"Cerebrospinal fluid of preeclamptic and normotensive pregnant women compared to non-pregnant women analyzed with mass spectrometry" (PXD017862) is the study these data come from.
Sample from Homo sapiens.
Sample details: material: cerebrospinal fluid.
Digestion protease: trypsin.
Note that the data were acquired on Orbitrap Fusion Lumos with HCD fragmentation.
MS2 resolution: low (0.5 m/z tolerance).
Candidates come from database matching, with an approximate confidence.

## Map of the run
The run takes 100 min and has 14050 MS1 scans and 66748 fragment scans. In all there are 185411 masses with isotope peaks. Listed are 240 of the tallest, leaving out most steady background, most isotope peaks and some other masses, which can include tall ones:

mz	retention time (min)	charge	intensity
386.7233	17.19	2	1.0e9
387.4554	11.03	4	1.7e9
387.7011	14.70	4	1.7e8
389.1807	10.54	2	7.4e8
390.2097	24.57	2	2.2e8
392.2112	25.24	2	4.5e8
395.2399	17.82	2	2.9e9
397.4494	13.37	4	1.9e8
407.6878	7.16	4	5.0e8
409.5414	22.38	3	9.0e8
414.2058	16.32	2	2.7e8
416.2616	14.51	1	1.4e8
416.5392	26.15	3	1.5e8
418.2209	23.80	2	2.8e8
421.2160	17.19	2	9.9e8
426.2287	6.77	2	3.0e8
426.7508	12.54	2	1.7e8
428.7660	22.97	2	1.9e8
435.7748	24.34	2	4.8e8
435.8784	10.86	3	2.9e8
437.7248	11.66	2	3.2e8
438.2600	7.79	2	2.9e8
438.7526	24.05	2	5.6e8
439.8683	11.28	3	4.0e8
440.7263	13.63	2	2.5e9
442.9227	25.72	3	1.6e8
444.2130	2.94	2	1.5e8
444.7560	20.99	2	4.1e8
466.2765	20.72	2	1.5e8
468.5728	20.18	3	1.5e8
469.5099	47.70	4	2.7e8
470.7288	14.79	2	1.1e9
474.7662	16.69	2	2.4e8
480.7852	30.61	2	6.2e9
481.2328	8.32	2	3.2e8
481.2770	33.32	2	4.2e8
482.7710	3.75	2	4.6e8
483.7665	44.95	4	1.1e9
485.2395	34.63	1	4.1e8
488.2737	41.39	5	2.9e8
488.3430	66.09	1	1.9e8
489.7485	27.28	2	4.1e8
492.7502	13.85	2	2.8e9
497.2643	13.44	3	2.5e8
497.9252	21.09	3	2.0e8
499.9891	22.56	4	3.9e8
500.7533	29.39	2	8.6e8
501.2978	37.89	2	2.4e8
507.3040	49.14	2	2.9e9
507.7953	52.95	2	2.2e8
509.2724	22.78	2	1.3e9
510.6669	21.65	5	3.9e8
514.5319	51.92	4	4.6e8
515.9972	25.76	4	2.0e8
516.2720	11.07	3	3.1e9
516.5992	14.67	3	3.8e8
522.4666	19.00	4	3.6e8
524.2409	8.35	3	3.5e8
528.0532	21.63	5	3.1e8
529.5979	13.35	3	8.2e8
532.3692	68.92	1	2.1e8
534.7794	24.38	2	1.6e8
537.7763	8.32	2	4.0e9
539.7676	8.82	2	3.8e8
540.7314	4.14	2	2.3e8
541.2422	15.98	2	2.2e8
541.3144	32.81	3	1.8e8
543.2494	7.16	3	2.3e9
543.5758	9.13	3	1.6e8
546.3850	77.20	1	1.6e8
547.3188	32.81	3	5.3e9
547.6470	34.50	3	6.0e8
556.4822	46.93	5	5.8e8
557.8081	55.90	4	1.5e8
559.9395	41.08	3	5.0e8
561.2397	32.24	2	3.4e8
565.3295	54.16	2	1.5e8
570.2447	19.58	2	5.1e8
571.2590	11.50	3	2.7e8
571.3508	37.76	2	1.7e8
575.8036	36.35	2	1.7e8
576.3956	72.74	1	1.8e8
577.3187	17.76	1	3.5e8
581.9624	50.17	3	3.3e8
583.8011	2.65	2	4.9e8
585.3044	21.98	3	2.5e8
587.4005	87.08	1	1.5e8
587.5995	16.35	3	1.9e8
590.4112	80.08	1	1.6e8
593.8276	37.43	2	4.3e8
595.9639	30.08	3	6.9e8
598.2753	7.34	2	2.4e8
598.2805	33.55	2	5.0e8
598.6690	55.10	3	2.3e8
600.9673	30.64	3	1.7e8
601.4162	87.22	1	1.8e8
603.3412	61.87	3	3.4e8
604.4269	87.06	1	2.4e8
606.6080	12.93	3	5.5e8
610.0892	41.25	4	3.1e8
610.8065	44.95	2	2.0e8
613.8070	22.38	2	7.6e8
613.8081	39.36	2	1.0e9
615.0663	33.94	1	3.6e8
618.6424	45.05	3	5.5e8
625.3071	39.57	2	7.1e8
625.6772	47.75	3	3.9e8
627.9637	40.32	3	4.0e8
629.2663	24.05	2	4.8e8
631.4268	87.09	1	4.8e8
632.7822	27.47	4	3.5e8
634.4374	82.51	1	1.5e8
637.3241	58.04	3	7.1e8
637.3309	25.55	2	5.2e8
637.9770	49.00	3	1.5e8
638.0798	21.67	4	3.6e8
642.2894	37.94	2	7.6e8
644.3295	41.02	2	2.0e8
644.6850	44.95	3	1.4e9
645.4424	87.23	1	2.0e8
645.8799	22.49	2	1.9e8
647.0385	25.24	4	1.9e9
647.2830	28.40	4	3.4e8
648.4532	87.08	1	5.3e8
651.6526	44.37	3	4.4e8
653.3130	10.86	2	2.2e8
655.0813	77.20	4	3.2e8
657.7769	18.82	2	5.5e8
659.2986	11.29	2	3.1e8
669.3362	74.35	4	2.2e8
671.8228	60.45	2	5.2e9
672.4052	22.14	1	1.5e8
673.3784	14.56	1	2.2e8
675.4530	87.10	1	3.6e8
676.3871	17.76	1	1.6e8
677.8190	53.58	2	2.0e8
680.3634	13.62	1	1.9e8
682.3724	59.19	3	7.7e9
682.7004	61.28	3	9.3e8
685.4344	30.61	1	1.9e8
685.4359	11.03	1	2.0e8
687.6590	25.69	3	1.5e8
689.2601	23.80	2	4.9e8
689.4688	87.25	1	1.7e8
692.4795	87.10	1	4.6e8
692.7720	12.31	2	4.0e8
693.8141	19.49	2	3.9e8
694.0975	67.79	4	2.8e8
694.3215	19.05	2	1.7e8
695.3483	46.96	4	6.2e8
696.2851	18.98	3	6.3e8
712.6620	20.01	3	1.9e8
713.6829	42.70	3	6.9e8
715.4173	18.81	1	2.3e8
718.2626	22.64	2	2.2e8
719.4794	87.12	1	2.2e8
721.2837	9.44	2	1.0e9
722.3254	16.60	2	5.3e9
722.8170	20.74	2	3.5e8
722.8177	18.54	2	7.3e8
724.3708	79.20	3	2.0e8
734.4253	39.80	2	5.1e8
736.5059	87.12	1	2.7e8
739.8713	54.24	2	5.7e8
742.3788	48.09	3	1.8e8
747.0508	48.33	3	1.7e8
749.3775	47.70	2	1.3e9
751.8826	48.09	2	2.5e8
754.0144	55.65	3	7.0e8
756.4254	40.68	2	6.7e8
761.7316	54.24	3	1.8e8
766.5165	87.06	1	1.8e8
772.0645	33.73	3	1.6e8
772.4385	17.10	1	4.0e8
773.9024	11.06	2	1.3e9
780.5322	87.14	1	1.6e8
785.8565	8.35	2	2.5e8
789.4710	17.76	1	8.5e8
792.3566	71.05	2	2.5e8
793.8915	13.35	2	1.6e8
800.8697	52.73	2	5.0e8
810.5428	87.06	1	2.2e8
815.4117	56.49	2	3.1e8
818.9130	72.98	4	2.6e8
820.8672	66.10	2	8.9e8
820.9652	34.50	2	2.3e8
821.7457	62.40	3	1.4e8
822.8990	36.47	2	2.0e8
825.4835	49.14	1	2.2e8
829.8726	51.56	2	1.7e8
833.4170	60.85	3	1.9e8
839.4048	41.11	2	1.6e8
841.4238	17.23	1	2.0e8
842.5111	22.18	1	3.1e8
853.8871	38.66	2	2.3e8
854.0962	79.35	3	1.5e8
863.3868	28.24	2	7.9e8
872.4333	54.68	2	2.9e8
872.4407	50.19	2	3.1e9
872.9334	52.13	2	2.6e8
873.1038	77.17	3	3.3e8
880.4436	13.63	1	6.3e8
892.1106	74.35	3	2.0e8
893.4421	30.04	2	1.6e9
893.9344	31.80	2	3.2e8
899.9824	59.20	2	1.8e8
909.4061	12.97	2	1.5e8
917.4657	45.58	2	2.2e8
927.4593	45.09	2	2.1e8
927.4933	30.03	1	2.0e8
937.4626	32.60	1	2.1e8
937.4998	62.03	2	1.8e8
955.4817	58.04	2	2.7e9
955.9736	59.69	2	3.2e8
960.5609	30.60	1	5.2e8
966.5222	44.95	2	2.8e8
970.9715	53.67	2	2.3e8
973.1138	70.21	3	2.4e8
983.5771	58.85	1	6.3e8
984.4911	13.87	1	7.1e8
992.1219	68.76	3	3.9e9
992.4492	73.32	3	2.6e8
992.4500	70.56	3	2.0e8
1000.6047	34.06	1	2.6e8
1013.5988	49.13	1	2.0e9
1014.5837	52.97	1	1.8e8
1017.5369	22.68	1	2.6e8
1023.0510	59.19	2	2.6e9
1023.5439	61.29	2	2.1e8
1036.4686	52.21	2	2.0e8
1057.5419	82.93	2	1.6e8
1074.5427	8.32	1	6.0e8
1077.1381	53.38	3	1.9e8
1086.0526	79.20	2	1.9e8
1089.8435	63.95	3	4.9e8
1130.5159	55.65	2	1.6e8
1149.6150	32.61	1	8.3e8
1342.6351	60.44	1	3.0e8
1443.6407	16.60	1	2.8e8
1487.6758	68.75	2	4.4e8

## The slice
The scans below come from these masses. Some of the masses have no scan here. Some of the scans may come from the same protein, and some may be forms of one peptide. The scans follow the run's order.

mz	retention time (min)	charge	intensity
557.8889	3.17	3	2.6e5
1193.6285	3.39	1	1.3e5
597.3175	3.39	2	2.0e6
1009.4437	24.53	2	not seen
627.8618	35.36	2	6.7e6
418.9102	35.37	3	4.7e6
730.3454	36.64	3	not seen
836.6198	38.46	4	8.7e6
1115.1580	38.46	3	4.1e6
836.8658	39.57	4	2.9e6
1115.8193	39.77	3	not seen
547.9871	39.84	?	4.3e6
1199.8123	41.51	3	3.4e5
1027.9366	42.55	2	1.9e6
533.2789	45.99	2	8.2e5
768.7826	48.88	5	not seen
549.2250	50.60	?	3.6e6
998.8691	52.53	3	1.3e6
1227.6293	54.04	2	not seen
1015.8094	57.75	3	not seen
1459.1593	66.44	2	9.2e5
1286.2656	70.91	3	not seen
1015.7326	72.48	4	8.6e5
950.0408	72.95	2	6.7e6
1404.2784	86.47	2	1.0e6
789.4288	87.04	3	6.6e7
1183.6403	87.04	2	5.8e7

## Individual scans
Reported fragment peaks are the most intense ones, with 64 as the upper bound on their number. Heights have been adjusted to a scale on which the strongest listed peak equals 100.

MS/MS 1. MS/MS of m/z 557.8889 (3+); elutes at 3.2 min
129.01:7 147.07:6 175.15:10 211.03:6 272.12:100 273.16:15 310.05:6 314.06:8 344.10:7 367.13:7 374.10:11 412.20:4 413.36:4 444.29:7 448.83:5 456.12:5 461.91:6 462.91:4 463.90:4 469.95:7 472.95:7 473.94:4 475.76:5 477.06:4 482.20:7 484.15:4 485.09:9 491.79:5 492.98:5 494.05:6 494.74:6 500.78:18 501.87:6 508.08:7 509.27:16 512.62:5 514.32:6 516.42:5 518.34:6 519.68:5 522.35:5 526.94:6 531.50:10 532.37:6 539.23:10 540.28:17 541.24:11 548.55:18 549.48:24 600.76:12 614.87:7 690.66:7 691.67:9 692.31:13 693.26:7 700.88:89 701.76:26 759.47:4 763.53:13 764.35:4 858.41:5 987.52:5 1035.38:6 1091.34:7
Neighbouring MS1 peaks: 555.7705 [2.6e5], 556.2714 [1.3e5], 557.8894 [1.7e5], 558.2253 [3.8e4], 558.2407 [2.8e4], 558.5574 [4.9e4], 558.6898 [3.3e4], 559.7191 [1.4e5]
Identified fragments:
175.15  y1
272.12  y2
444.29  y4
539.23  y13 3+
374.10  b3
1091.34  b9
614.87  b10 2+
700.88  b12 2+
691.67  b12-H2O 2+
Sequence: GC[+57.0215]RPC[+57.0215]QC[+57.0215]N[+0.9840]GHGDPR - 0.90
Protein: Multiple epidermal growth factor-like domains protein 8 (MEGF8, Q7Z7M0)

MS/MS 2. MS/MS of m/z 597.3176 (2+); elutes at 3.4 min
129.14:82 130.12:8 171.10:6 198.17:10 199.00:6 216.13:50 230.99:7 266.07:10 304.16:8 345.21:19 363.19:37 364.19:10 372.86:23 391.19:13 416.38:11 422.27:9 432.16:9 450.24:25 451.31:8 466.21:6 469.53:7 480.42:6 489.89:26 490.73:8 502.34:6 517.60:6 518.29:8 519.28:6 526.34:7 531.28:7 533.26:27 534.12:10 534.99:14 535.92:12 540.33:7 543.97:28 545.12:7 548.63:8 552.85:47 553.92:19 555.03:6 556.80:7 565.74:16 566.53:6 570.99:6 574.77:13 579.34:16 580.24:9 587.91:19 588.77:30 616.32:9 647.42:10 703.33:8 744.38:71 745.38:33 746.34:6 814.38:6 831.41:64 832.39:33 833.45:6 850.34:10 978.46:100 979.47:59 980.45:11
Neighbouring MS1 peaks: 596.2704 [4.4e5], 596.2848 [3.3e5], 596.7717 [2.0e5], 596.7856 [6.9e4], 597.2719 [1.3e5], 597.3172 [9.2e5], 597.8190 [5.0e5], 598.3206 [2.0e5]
Identified fragments:
304.16  y2
432.16  y3
533.26  y4
703.33  y6
831.41  y7
416.38  y7 2+
978.46  y8
489.89  y8 2+
129.14  b2
216.13  b3
363.19  b4
814.38  y7-NH3
198.17  b3-H2O
345.21  b4-H2O
744.38  b8-H2O
364.19  b4 13C
534.12  y4 13C
745.38  b8-H2O 13C
832.39  y7 13C
979.47  y8 13C
Sequence: AGSFKVATQER - 0.90
Protein: Ral-GDS-related protein (RGL4, Q8IZJ4)

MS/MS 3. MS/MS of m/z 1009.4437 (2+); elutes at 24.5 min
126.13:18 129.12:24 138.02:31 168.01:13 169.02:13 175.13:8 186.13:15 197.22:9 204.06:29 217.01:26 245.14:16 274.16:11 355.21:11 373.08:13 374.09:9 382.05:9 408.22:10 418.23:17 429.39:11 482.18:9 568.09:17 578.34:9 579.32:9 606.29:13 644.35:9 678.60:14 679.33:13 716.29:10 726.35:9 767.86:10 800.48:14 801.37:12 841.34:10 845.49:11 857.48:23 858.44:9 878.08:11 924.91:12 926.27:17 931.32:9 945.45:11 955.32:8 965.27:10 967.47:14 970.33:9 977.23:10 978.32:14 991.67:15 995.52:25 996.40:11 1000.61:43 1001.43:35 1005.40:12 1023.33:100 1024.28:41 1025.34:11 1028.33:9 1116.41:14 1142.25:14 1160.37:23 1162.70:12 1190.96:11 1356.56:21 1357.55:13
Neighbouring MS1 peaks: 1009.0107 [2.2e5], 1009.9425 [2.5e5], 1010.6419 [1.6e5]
Identified fragments:
408.22  y3
568.09  y4
926.27  y8
1023.33  y9
1160.37  y10
1356.56  y12
217.01  b2
418.23  b4
995.52  b9
129.12  y1-H2O
841.34  b8-NH3
978.32  b9-NH3
1000.61  prec-H2O 2+
996.40  b9 13C
1024.28  y9 13C
1357.55  y12 13C
Sequence: ESNSPFPVHPGTAEC[+57.0215]C[+57.0215]TK - 0.99
Protein: Vitamin D-binding protein (GC, P02774)

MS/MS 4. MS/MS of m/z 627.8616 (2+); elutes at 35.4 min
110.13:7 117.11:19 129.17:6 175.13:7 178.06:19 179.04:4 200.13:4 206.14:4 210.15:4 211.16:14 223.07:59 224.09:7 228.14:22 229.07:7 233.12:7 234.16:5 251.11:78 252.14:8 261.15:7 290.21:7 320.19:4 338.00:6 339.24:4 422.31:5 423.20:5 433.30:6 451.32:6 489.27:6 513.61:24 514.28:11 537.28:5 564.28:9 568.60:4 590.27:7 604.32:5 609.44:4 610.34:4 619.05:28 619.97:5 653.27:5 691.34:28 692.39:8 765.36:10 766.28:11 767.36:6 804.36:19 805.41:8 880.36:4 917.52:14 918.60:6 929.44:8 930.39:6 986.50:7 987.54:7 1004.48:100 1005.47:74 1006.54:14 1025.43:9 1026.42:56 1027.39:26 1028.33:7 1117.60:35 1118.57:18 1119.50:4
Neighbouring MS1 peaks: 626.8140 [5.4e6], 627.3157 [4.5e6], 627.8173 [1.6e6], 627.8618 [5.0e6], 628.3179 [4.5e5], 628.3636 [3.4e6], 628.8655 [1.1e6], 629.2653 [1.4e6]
Identified fragments:
175.13  y1
489.27  y4
590.27  y5
691.34  y6
804.36  y7
917.52  y8
1004.48  y9
1117.60  y10
251.11  b2
338.00  b3
451.32  b4
564.28  b5
766.28  b7
986.50  y9-H2O
233.12  b2-H2O
320.19  b3-H2O
433.30  b4-H2O
223.07  a2
423.20  a4
619.05  prec-H2O 2+
692.39  y6 13C
767.36  b7 13C
805.41  y7 13C
918.60  y8 13C
1005.47  y9 13C
1118.57  y10 13C
Sequence: HLSLLTTLSNR - 0.99
Protein: Vitamin D-binding protein (GC, P02774)

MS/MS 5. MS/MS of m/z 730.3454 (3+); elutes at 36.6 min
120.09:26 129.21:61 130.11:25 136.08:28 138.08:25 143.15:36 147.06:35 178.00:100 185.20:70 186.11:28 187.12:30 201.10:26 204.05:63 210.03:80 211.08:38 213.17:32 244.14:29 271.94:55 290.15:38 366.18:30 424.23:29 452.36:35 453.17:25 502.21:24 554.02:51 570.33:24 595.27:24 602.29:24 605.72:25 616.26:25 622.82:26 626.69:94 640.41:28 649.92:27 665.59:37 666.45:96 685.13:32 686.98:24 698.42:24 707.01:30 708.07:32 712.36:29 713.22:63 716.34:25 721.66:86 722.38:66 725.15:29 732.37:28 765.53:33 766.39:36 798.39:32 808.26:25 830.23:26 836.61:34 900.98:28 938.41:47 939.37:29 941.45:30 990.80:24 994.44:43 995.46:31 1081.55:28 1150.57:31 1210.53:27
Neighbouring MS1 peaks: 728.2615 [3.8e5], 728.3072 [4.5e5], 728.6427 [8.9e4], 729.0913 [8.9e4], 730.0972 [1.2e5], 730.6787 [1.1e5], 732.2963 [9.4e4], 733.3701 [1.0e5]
Identified fragments:
147.06  y1
570.33  y5
685.13  y6
798.39  y7
994.44  y9
1081.55  y10
1210.53  y11
605.72  y11 2+
808.26  y15 2+
836.61  y16 2+
900.98  y17 2+
686.98  y20 3+
290.15  b3
640.41  y12-H2O 2+
941.45  y18-H2O 2+
201.10  b2-H2O
995.46  y9 13C
Sequence: MSAVEGICTSESPVIDHQGTK - 0.98
Protein: Complement C5 (C5, P01031)

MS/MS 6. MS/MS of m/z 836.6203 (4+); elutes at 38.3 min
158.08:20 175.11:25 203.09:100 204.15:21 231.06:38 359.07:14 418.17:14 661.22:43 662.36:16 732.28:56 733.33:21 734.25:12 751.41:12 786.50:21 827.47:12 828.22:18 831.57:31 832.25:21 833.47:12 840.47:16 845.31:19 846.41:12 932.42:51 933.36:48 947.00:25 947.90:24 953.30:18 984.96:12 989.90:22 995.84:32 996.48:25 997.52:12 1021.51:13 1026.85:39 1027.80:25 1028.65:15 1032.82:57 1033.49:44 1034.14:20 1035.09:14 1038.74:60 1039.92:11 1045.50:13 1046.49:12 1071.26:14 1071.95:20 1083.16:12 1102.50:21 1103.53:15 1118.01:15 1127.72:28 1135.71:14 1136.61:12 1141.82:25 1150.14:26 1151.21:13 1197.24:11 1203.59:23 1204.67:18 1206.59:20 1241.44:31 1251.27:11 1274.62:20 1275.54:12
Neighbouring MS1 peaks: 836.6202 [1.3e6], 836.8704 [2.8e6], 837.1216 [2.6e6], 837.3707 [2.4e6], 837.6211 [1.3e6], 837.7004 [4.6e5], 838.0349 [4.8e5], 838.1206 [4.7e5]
Identified fragments:
175.11  y1
418.17  y3
661.22  y5
732.28  y6
845.31  y7
932.42  y8
1045.50  y9
1102.50  y10
1203.59  y11
1274.62  y12
786.50  y14 2+
995.84  y25 3+
1038.74  y26 3+
231.06  b2
359.07  b3
1150.14  b19 2+
1206.59  b20 2+
158.08  y1-NH3
203.09  a2
1026.85  b16-H2O 2+ or b16-NH3 2+
1241.44  b21-H2O 2+ or b21-NH3 2+
832.25  prec-H2O 4+
662.36  y5 13C
733.33  y6 13C
846.41  y7 13C
1103.53  y10 13C
1275.54  y12 13C
Sequence: MVQEQC[+57.0215]C[+57.0215]HSQLEELHC[+57.0215]ATGISLANEQDR - 0.99
Protein: Fibulin-1 (FBLN1, P23142)

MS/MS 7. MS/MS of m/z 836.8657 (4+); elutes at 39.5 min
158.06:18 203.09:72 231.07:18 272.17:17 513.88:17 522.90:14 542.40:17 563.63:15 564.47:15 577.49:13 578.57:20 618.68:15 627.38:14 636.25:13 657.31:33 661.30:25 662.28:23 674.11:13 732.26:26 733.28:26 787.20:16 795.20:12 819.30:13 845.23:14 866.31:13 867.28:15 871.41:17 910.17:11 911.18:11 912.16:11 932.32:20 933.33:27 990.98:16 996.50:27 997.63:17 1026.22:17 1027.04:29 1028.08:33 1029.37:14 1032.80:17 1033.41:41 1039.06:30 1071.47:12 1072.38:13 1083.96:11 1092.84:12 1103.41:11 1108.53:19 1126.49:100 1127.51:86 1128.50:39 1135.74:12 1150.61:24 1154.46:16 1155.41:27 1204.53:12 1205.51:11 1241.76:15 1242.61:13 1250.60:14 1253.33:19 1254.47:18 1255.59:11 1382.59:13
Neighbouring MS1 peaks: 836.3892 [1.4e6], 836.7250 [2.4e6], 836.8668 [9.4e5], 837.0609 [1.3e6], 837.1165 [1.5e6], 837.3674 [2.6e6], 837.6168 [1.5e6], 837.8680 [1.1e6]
Identified fragments:
661.30  y5
732.26  y6
845.23  y7
932.32  y8
1092.84  y19 2+
1204.53  y21 2+
910.17  y23 3+
1039.06  y26 3+
231.07  b2
1071.47  b17 2+
1150.61  b19 2+
1250.60  b21 2+
158.06  y1-NH3
272.17  y2-H2O
1027.04  b16-H2O 2+
203.09  a2
Sequence: MVQEQ[+0.9840]C[+57.0215]C[+57.0215]HSQLEELHC[+57.0215]ATGISLANEQDR - 0.30; alternatively MVQ[+0.9840]EQC[+57.0215]C[+57.0215]HSQLEELHC[+57.0215]ATGISLANEQDR - 0.25; alternatively MVQEQC[+57.0215]C[+57.0215]HSQ[+0.9840]LEELHC[+57.0215]ATGISLANEQDR - 0.10; alternatively MVQEQC[+57.0215]C[+57.0215]HSQLEELHC[+57.0215]ATGISLANEQ[+0.9840]DR - 0.10
Protein: Fibulin-1 (FBLN1, P23142), if the peptide is right

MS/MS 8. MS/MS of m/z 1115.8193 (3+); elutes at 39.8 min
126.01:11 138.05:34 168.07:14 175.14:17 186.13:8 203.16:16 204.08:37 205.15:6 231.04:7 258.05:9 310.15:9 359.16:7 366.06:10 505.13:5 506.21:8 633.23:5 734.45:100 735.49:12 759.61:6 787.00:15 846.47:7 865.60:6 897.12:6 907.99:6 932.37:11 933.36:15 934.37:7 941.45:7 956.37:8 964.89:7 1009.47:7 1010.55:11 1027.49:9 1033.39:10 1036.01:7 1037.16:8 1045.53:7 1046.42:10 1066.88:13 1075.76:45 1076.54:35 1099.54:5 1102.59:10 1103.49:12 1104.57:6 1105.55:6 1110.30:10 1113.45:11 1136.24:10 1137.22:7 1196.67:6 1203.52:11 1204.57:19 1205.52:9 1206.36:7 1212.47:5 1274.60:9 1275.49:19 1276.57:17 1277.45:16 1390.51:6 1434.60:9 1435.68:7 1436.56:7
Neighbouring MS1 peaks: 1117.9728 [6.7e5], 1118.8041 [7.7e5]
Identified fragments:
175.14  y1
846.47  y7
933.36  y8
1046.42  y9
1103.49  y10
1204.57  y11
1275.49  y12
787.00  y14 2+
907.99  y16 2+
231.04  b2
359.16  b3
203.16  a2
934.37  y8 13C
1104.57  y10 13C
1205.52  y11 13C
1276.57  y12 13C
Sequence: MVQEQC[+57.0215]C[+57.0215]HSQLEELHC[+57.0215]ATGISLAN[+0.9840]EQDR via the M+1 peak - 0.80
Protein: Fibulin-1 (FBLN1, P23142), if the peptide is right

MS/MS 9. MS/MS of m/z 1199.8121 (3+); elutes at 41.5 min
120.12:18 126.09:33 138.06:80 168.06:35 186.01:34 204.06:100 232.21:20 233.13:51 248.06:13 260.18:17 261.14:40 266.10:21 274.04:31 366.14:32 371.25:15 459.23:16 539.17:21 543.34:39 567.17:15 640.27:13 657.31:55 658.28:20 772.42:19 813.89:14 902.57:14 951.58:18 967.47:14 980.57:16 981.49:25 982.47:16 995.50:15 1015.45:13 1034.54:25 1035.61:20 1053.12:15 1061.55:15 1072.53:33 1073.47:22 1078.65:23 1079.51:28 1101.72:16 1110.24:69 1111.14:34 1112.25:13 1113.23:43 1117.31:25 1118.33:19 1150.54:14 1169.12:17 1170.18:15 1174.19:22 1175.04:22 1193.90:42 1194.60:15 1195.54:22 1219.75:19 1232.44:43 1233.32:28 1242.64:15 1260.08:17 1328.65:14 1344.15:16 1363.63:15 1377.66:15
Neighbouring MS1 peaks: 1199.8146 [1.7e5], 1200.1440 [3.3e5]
Identified fragments:
232.21  y2
543.34  y5
657.31  y6
772.42  y7
1015.45  y9
1072.53  y10
1232.44  y11
951.58  y16 2+
1195.54  y20 2+
1260.08  y21 2+
1328.65  y22 2+
1117.31  y28 3+
248.06  b2
567.17  b5
981.49  b16 2+
1061.55  b17 2+
640.27  y6-NH3
1174.19  b19-H2O 2+
539.17  a5
1193.90  prec-H2O 3+
120.12  imm F
658.28  y6 13C
1073.47  y10 13C
1233.32  y11 13C
Sequence: SC[+57.0215]DGFLTC[+57.0215]HEC[+57.0215]LQSHEC[+57.0215]GWC[+57.0215]GNEDNPTLGR via the M+1 peak - 0.99
Protein: Multiple epidermal growth factor-like domains protein 8 (MEGF8, Q7Z7M0)

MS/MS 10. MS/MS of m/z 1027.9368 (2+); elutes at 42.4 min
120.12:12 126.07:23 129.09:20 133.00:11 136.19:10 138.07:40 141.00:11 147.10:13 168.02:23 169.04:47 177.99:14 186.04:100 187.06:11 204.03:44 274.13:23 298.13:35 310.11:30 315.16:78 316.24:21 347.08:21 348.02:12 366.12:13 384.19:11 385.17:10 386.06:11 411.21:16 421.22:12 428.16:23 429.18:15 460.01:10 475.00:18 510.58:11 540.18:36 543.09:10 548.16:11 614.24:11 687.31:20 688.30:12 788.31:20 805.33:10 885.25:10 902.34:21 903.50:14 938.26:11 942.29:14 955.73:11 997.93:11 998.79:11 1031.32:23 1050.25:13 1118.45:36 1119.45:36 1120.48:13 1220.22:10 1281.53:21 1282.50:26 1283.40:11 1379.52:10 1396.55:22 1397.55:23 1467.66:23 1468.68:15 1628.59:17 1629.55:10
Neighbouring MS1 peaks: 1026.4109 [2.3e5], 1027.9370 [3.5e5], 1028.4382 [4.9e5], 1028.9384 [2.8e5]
Identified fragments:
147.10  y1
310.11  y2
540.18  y4
687.31  y5
788.31  y6
902.34  y7
1031.32  y8
1118.45  y9
1281.53  y10
1396.55  y11
1467.66  y12
186.04  b2
315.16  b3
428.16  b4
129.09  y1-H2O
421.22  y3-H2O
1379.52  y11-NH3
168.02  b2-H2O
169.04  b2-NH3
298.13  b3-NH3
411.21  b4-NH3
120.12  imm F
903.50  y7 13C
1397.55  y11 13C
1468.68  y12 13C
Sequence: GQELC[+57.0215]ADYSENTFTEYK - 0.99
Protein: Vitamin D-binding protein (GC, P02774)

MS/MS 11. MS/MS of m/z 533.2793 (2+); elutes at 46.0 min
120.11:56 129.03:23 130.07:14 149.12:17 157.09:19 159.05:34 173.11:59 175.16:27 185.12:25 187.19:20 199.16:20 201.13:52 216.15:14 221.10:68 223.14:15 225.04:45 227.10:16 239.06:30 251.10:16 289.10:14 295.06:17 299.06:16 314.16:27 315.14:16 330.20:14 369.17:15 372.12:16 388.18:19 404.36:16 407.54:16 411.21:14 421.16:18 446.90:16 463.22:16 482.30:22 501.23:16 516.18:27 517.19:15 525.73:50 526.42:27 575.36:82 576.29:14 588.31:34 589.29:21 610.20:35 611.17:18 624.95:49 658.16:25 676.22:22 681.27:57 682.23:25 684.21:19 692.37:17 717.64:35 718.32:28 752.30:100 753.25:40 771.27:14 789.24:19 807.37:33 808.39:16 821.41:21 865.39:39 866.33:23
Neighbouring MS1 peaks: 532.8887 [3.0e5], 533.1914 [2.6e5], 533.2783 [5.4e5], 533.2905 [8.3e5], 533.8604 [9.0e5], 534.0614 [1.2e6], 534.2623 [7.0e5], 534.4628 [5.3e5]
Identified fragments:
175.16  y1
463.22  y4
610.20  y5
681.27  y6
752.30  y7
865.39  y8
201.13  b2
314.16  b3
157.09  y1-H2O
173.11  a2
120.11  imm F
611.17  y5 13C
682.23  y6 13C
753.25  y7 13C
866.33  y8 13C
Sequence: SLIAAFCGQR - 0.99
Protein: Multiple epidermal growth factor-like domains protein 8 (MEGF8, Q7Z7M0)

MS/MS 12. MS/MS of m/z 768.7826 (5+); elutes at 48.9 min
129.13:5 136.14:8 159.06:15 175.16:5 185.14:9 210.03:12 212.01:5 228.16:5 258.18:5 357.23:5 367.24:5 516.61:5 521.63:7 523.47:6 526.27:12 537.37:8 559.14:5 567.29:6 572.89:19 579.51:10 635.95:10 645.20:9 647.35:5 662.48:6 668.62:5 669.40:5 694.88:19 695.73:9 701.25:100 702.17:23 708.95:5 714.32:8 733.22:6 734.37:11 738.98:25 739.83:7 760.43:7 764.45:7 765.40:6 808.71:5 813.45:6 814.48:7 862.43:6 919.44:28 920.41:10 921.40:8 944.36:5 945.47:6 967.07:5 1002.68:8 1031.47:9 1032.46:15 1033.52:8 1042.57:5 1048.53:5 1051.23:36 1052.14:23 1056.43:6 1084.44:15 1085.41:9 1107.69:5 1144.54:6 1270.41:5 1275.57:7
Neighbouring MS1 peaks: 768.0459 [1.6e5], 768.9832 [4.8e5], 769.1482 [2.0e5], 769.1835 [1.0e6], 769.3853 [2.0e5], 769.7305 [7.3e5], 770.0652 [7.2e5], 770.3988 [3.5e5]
Identified fragments:
175.16  y1
567.29  y5
714.32  y6
813.45  y7
944.36  y8
1031.47  y9
967.07  y19 2+
645.20  y19 3+
1051.23  y21 2+
701.25  y21 3+
1107.69  y22 2+
738.98  y22 3+
1084.44  b10
1270.41  b11
635.95  b11 2+
764.45  b13 2+
919.44  b16 2+ or y26 3+
136.14  imm Y
159.06  imm W
1085.41  b10 13C
Sequence: FRLDSTSGGYWEQVIPAGGRPPAATGHSMVFHAPSR - 0.90
Protein: Multiple epidermal growth factor-like domains protein 8 (MEGF8, Q7Z7M0)

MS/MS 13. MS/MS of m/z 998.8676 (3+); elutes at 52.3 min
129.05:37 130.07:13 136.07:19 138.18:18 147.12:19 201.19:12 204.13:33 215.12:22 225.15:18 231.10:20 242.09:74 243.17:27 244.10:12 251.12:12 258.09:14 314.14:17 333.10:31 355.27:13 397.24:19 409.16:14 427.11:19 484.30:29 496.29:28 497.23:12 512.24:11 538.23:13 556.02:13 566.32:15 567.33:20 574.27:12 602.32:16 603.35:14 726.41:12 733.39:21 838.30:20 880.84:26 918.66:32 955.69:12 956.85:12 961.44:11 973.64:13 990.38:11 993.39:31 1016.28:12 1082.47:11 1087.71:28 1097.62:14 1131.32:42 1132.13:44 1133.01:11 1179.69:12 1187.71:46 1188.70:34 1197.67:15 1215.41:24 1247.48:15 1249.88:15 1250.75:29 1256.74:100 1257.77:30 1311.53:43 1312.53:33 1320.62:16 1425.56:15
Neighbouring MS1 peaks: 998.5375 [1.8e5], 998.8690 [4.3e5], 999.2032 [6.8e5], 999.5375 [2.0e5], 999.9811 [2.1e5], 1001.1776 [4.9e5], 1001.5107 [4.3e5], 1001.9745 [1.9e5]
Identified fragments:
147.12  y1
333.10  y3
496.29  y4
567.33  y5
1016.28  y9
1087.71  y19 2+
1131.32  y20 2+
1187.71  y21 2+
1320.62  y23 2+
242.09  b2
355.27  b3
733.39  b6
1249.88  b22 2+
129.05  y1-H2O
258.09  y2-H2O
225.15  b2-NH3
602.32  b5-H2O
136.07  imm Y
497.23  y4 13C
Sequence: LQLKHLSLLTTLSNRVC[+57.0215]SQYAAYGEK via the M+1 peak - 0.75; alternatively LQLKHLSLLTTLSN[+0.9840]RVC[+57.0215]SQYAAYGEK - 0.10
Protein: Vitamin D-binding protein (GC, P02774)

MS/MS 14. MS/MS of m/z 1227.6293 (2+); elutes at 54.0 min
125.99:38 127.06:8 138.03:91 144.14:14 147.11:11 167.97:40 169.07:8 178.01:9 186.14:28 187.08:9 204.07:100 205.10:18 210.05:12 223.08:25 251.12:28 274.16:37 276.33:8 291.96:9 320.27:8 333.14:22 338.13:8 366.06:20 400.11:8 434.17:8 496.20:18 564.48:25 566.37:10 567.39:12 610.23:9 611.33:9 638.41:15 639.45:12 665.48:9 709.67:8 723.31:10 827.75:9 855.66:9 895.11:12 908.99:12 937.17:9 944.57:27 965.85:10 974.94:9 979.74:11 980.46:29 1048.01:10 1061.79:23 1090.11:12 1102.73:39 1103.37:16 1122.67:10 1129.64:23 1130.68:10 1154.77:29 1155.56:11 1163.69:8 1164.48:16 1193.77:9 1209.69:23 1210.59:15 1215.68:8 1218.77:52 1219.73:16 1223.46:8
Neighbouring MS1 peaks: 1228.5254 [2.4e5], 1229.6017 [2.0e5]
Identified fragments:
147.11  y1
276.33  y2
333.14  y3
496.20  y4
567.39  y5
638.41  y6
1102.73  y20 2+
251.12  b2
338.13  b3
665.48  b6
944.57  b17 2+
223.08  a2
1218.77  prec-H2O 2+
Sequence: HLSLLTTLSNRVCSQYAAYGEK - 0.99
Protein: Vitamin D-binding protein (GC, P02774)

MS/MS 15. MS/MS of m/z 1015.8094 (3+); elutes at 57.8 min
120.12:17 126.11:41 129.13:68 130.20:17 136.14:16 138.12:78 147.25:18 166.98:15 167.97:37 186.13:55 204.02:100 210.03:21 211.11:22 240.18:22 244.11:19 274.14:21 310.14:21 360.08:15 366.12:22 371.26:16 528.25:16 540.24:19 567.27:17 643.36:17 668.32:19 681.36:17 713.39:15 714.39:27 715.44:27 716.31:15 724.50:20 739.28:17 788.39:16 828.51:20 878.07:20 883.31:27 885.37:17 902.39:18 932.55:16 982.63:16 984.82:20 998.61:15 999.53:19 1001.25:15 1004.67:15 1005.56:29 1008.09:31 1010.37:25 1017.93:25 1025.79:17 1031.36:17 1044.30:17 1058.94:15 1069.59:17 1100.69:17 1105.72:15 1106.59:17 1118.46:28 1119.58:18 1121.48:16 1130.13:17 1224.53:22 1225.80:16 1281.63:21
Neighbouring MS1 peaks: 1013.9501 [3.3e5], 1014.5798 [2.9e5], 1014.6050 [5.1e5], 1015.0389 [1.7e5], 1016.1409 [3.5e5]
Compared with scan 10, the neutral mass is about 990.55 Da heavier. The peaks in common include that scan's y1, y2, y4, y6, y7, y8, y9 and y10.
Identified fragments:
147.25  y1
310.14  y2
540.24  y4
788.39  y6
902.39  y7
1031.36  y8
1118.46  y9
1281.63  y10
371.26  b3
186.13  b3 2+
1105.72  b10
883.31  b16 2+
1008.09  b18 2+
129.13  y1-H2O
885.37  y7-NH3
240.18  b2-H2O
528.25  b5-NH3
120.12  imm F
136.14  imm Y
1119.58  y9 13C
Sequence: KELSSFIDKGQELCADYSENTFTEYK - 0.99
Protein: Vitamin D-binding protein (GC, P02774)

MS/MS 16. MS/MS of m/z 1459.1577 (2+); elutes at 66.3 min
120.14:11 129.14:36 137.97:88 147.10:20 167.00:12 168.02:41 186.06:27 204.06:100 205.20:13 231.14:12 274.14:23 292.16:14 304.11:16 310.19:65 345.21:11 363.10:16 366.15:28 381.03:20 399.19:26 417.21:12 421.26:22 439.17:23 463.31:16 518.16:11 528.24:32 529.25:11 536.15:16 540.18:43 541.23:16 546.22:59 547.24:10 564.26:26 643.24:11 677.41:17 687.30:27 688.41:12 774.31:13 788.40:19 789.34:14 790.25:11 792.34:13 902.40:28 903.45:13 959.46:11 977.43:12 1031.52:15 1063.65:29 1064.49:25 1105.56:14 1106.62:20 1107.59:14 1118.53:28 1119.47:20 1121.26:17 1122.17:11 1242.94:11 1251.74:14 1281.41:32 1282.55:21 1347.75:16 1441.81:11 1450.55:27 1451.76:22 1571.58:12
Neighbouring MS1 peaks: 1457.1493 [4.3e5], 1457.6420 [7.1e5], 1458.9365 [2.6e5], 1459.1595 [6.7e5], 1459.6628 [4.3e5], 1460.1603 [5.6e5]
Against scan 15, this peptide measures about 128.11 Da lighter. Recurring here: scan 15's y1, y2, y4, y6, y8, y9 and y10. Shifted by that mass: scan 15's b10 to 977.43 (b9 here).
Identified fragments:
147.10  y1
310.19  y2
439.17  y3
540.18  y4
687.30  y5
788.40  y6
1031.52  y8
1118.53  y9
1281.41  y10
1063.65  y18 2+
417.21  b4
564.26  b5
677.41  b6
792.34  b7
977.43  b9
1105.56  b10
1347.75  b12
129.14  y1-H2O
292.16  y2-H2O
421.26  y3-H2O
399.19  b4-H2O
546.22  b5-H2O
774.31  b7-H2O
959.46  b9-H2O
536.15  a5
902.40  y7 or b8-H2O
120.14  imm F
541.23  y4 13C
547.24  b5-H2O 13C
688.41  y5 13C
1119.47  y9 13C
1282.55  y10 13C
Sequence: ELSSFIDKGQELCADYSENTFTEYK - 0.99
Protein: Vitamin D-binding protein (GC, P02774)

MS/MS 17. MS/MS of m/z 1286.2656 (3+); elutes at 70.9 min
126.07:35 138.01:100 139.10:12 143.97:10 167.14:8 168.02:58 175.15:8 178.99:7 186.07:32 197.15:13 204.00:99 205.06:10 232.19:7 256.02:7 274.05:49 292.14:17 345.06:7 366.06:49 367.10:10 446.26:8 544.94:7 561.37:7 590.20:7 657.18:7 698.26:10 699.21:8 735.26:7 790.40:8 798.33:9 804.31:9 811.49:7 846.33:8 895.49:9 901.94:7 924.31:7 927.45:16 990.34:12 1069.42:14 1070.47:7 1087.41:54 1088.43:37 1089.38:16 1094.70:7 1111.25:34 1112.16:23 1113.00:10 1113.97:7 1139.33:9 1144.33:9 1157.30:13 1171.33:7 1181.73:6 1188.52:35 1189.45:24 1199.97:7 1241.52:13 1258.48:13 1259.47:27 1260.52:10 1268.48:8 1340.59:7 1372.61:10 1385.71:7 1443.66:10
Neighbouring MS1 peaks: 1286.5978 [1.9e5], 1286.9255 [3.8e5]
Identified fragments:
175.15  y1
232.19  y2
345.06  y3
446.26  y4
561.37  y5
804.31  y8
990.34  y10
1087.41  y11
1188.52  y12
1259.47  y13
1372.61  y14
1443.66  y15
1157.30  b22 2+
1069.42  y11-H2O
1241.52  y13-H2O
1088.43  y11 13C
1189.45  y12 13C
1260.52  y13 13C
Sequence: LEEGTYSC[+57.0215]LATNELGSAESSVDVALATPGEGGEDTLGR via the M+1 peak - 0.80; alternatively LEEGTYSC[+57.0215]LATN[+0.9840]ELGSAESSVDVALATPGEGGEDTLGR - 0.10
Protein: Immunoglobulin superfamily containing leucine-rich repeat protein (ISLR, O14498)

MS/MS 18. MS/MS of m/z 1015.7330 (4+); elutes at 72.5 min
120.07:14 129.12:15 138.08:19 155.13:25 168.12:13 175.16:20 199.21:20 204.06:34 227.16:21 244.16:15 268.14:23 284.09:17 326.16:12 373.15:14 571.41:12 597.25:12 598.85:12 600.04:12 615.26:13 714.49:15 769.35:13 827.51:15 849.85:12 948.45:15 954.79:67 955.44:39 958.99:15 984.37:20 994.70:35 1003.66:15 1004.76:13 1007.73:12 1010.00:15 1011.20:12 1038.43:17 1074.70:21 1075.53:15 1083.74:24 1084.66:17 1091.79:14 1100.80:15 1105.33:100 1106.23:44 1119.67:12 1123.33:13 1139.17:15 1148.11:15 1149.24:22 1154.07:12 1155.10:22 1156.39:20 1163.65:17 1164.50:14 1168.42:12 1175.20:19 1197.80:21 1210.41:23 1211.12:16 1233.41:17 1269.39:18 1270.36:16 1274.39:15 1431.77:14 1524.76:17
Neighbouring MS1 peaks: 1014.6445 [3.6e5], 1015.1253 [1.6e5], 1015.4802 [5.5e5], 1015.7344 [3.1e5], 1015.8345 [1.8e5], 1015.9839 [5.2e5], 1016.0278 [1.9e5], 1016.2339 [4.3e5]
Identified fragments:
175.16  y1
769.35  y6
1038.43  y9
1233.41  y21 2+
1269.39  y22 2+
1431.77  y25 2+
954.79  y25 3+
1105.33  y30 3+
227.16  b2
199.21  a2
120.07  imm F
Sequence: LLQDEFPGIPSPLDAAVEC[+57.0215]HRGEC[+57.0215]Q[+0.9840]AEGVLFFQGDR via the M+1 peak - 0.55; alternatively LLQ[+0.9840]DEFPGIPSPLDAAVEC[+57.0215]HRGEC[+57.0215]QAEGVLFFQGDR via the M+1 peak - 0.30
Protein: Hemopexin (HPX, P02790)

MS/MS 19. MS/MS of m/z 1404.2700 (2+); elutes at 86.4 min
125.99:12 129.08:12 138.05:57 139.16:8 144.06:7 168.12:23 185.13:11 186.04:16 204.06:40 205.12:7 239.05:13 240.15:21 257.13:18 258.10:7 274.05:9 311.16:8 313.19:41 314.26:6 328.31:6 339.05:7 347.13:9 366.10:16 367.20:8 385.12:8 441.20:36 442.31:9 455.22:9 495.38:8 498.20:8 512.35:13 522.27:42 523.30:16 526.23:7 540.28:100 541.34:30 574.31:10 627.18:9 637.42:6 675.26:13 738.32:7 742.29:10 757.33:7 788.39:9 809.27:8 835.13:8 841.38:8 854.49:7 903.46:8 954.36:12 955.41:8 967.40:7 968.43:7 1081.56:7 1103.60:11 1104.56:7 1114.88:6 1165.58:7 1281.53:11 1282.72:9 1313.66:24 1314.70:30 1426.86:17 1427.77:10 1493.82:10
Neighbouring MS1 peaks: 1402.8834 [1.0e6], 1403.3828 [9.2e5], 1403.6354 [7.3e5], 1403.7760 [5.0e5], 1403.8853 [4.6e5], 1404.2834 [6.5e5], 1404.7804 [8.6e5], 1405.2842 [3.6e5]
Identified fragments:
347.13  y3
574.31  y5
675.26  y6
788.39  y7
903.46  y8
1103.60  y10
1313.66  y12
1426.86  y13
185.13  b2
313.19  b3
441.20  b4
540.28  b5
637.42  b6
738.32  b7
809.27  b8
1281.53  b12
1493.82  b14
129.08  y1-H2O
522.27  b5-H2O
512.35  a5
442.31  b4 13C
541.34  b5 13C
1104.56  y10 13C
1282.72  b12 13C
1427.77  y13 13C
Sequence: LAQKVPTADLEDVLPLAEDITNILSK via the M+1 peak - 0.60
Protein: Vitamin D-binding protein (GC, P02774), if the peptide is right

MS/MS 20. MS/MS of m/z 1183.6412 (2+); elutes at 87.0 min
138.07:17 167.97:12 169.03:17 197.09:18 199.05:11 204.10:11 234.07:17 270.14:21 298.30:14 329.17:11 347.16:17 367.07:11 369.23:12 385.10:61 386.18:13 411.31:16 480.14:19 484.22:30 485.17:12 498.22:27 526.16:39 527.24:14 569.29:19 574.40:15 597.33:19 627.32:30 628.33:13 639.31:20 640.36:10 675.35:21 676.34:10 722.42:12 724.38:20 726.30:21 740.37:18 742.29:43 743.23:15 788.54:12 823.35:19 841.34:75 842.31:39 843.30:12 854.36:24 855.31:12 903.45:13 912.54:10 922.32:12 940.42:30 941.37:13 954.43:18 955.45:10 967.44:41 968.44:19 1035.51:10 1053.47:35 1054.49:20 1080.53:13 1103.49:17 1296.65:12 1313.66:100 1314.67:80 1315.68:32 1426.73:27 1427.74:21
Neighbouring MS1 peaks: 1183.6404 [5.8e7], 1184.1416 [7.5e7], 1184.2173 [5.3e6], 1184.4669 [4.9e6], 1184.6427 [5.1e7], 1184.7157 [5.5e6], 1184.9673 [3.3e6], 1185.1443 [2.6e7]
Identified fragments:
234.07  y2
347.16  y3
574.40  y5
675.35  y6
788.54  y7
903.45  y8
1103.49  y10
1313.66  y12
1426.73  y13
197.09  b2
369.23  b4
484.22  b5
597.33  b6
726.30  b7
841.34  b8
940.42  b9
1053.47  b10
329.17  y3-H2O
1296.65  y12-NH3
823.35  b8-H2O
922.32  b9-H2O
1035.51  b10-H2O
169.03  a2
270.14  a3
569.29  a6
485.17  b5 13C
676.34  y6 13C
842.31  b8 13C
941.37  b9 13C
1054.49  b10 13C
1314.67  y12 13C
1427.74  y13 13C
Sequence: VPTADLEDVLPLAEDITNILSK - 0.99
Protein: Vitamin D-binding protein (GC, P02774)

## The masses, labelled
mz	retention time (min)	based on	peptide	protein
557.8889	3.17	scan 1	GC[+57.0215]RPC[+57.0215]QC[+57.0215]N[+0.9840]GHGDPR	MEGF8
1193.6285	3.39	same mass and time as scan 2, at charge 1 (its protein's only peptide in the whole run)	AGSFKVATQER	RGL4 (rests on one peptide)
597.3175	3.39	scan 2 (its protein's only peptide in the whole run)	AGSFKVATQER	RGL4 (rests on one peptide)
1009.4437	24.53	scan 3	ESNSPFPVHPGTAEC[+57.0215]C[+57.0215]TK	GC
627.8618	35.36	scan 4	HLSLLTTLSNR	GC
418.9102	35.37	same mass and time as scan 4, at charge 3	HLSLLTTLSNR	GC
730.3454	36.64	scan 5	MSAVEGICTSESPVIDHQGTK	C5
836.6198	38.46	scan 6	MVQEQC[+57.0215]C[+57.0215]HSQLEELHC[+57.0215]ATGISLANEQDR	FBLN1
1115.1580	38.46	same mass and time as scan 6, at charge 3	MVQEQC[+57.0215]C[+57.0215]HSQLEELHC[+57.0215]ATGISLANEQDR	FBLN1
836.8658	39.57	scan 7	MVQEQ[+0.9840]C[+57.0215]C[+57.0215]HSQLEELHC[+57.0215]ATGISLANEQDR (only a guess)	FBLN1, if the peptide is right
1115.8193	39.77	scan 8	MVQEQC[+57.0215]C[+57.0215]HSQLEELHC[+57.0215]ATGISLAN[+0.9840]EQDR via the M+1 peak (uncertain)	FBLN1, if the peptide is right
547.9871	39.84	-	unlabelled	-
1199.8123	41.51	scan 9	SC[+57.0215]DGFLTC[+57.0215]HEC[+57.0215]LQSHEC[+57.0215]GWC[+57.0215]GNEDNPTLGR via the M+1 peak	MEGF8
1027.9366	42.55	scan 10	GQELC[+57.0215]ADYSENTFTEYK	GC
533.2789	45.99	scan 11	SLIAAFCGQR	MEGF8
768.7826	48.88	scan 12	FRLDSTSGGYWEQVIPAGGRPPAATGHSMVFHAPSR	MEGF8
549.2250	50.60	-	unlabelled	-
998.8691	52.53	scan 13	LQLKHLSLLTTLSNRVC[+57.0215]SQYAAYGEK via the M+1 peak (modification uncertain)	GC
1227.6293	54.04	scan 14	HLSLLTTLSNRVCSQYAAYGEK	GC
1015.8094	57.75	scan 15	KELSSFIDKGQELCADYSENTFTEYK	GC
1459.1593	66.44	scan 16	ELSSFIDKGQELCADYSENTFTEYK	GC
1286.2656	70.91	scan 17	LEEGTYSC[+57.0215]LATNELGSAESSVDVALATPGEGGEDTLGR via the M+1 peak (uncertain)	ISLR
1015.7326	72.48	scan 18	LLQDEFPGIPSPLDAAVEC[+57.0215]HRGEC[+57.0215]Q[+0.9840]AEGVLFFQGDR via the M+1 peak (uncertain)	HPX
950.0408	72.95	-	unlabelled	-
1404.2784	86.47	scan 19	LAQKVPTADLEDVLPLAEDITNILSK via the M+1 peak (uncertain)	GC, if the peptide is right
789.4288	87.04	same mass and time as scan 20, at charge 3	VPTADLEDVLPLAEDITNILSK	GC
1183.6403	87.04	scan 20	VPTADLEDVLPLAEDITNILSK	GC

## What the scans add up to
- Scans 1, 9, 11 and 12: 4 peptides of Multiple epidermal growth factor-like domains protein 8 (MEGF8, Q7Z7M0). These scans cover residues 366-401, 1005-1034, 1207-1220 and 1361-1370 of its 2845 residues.
- Scans 3, 4, 10, 13, 14, 15, 16 and 20: 8 peptides of Vitamin D-binding protein (GC, P02774). These scans cover residues 97-114, 204-229, 243-264 and 394-419 of its 474 residues. Scan 19 may belong here too.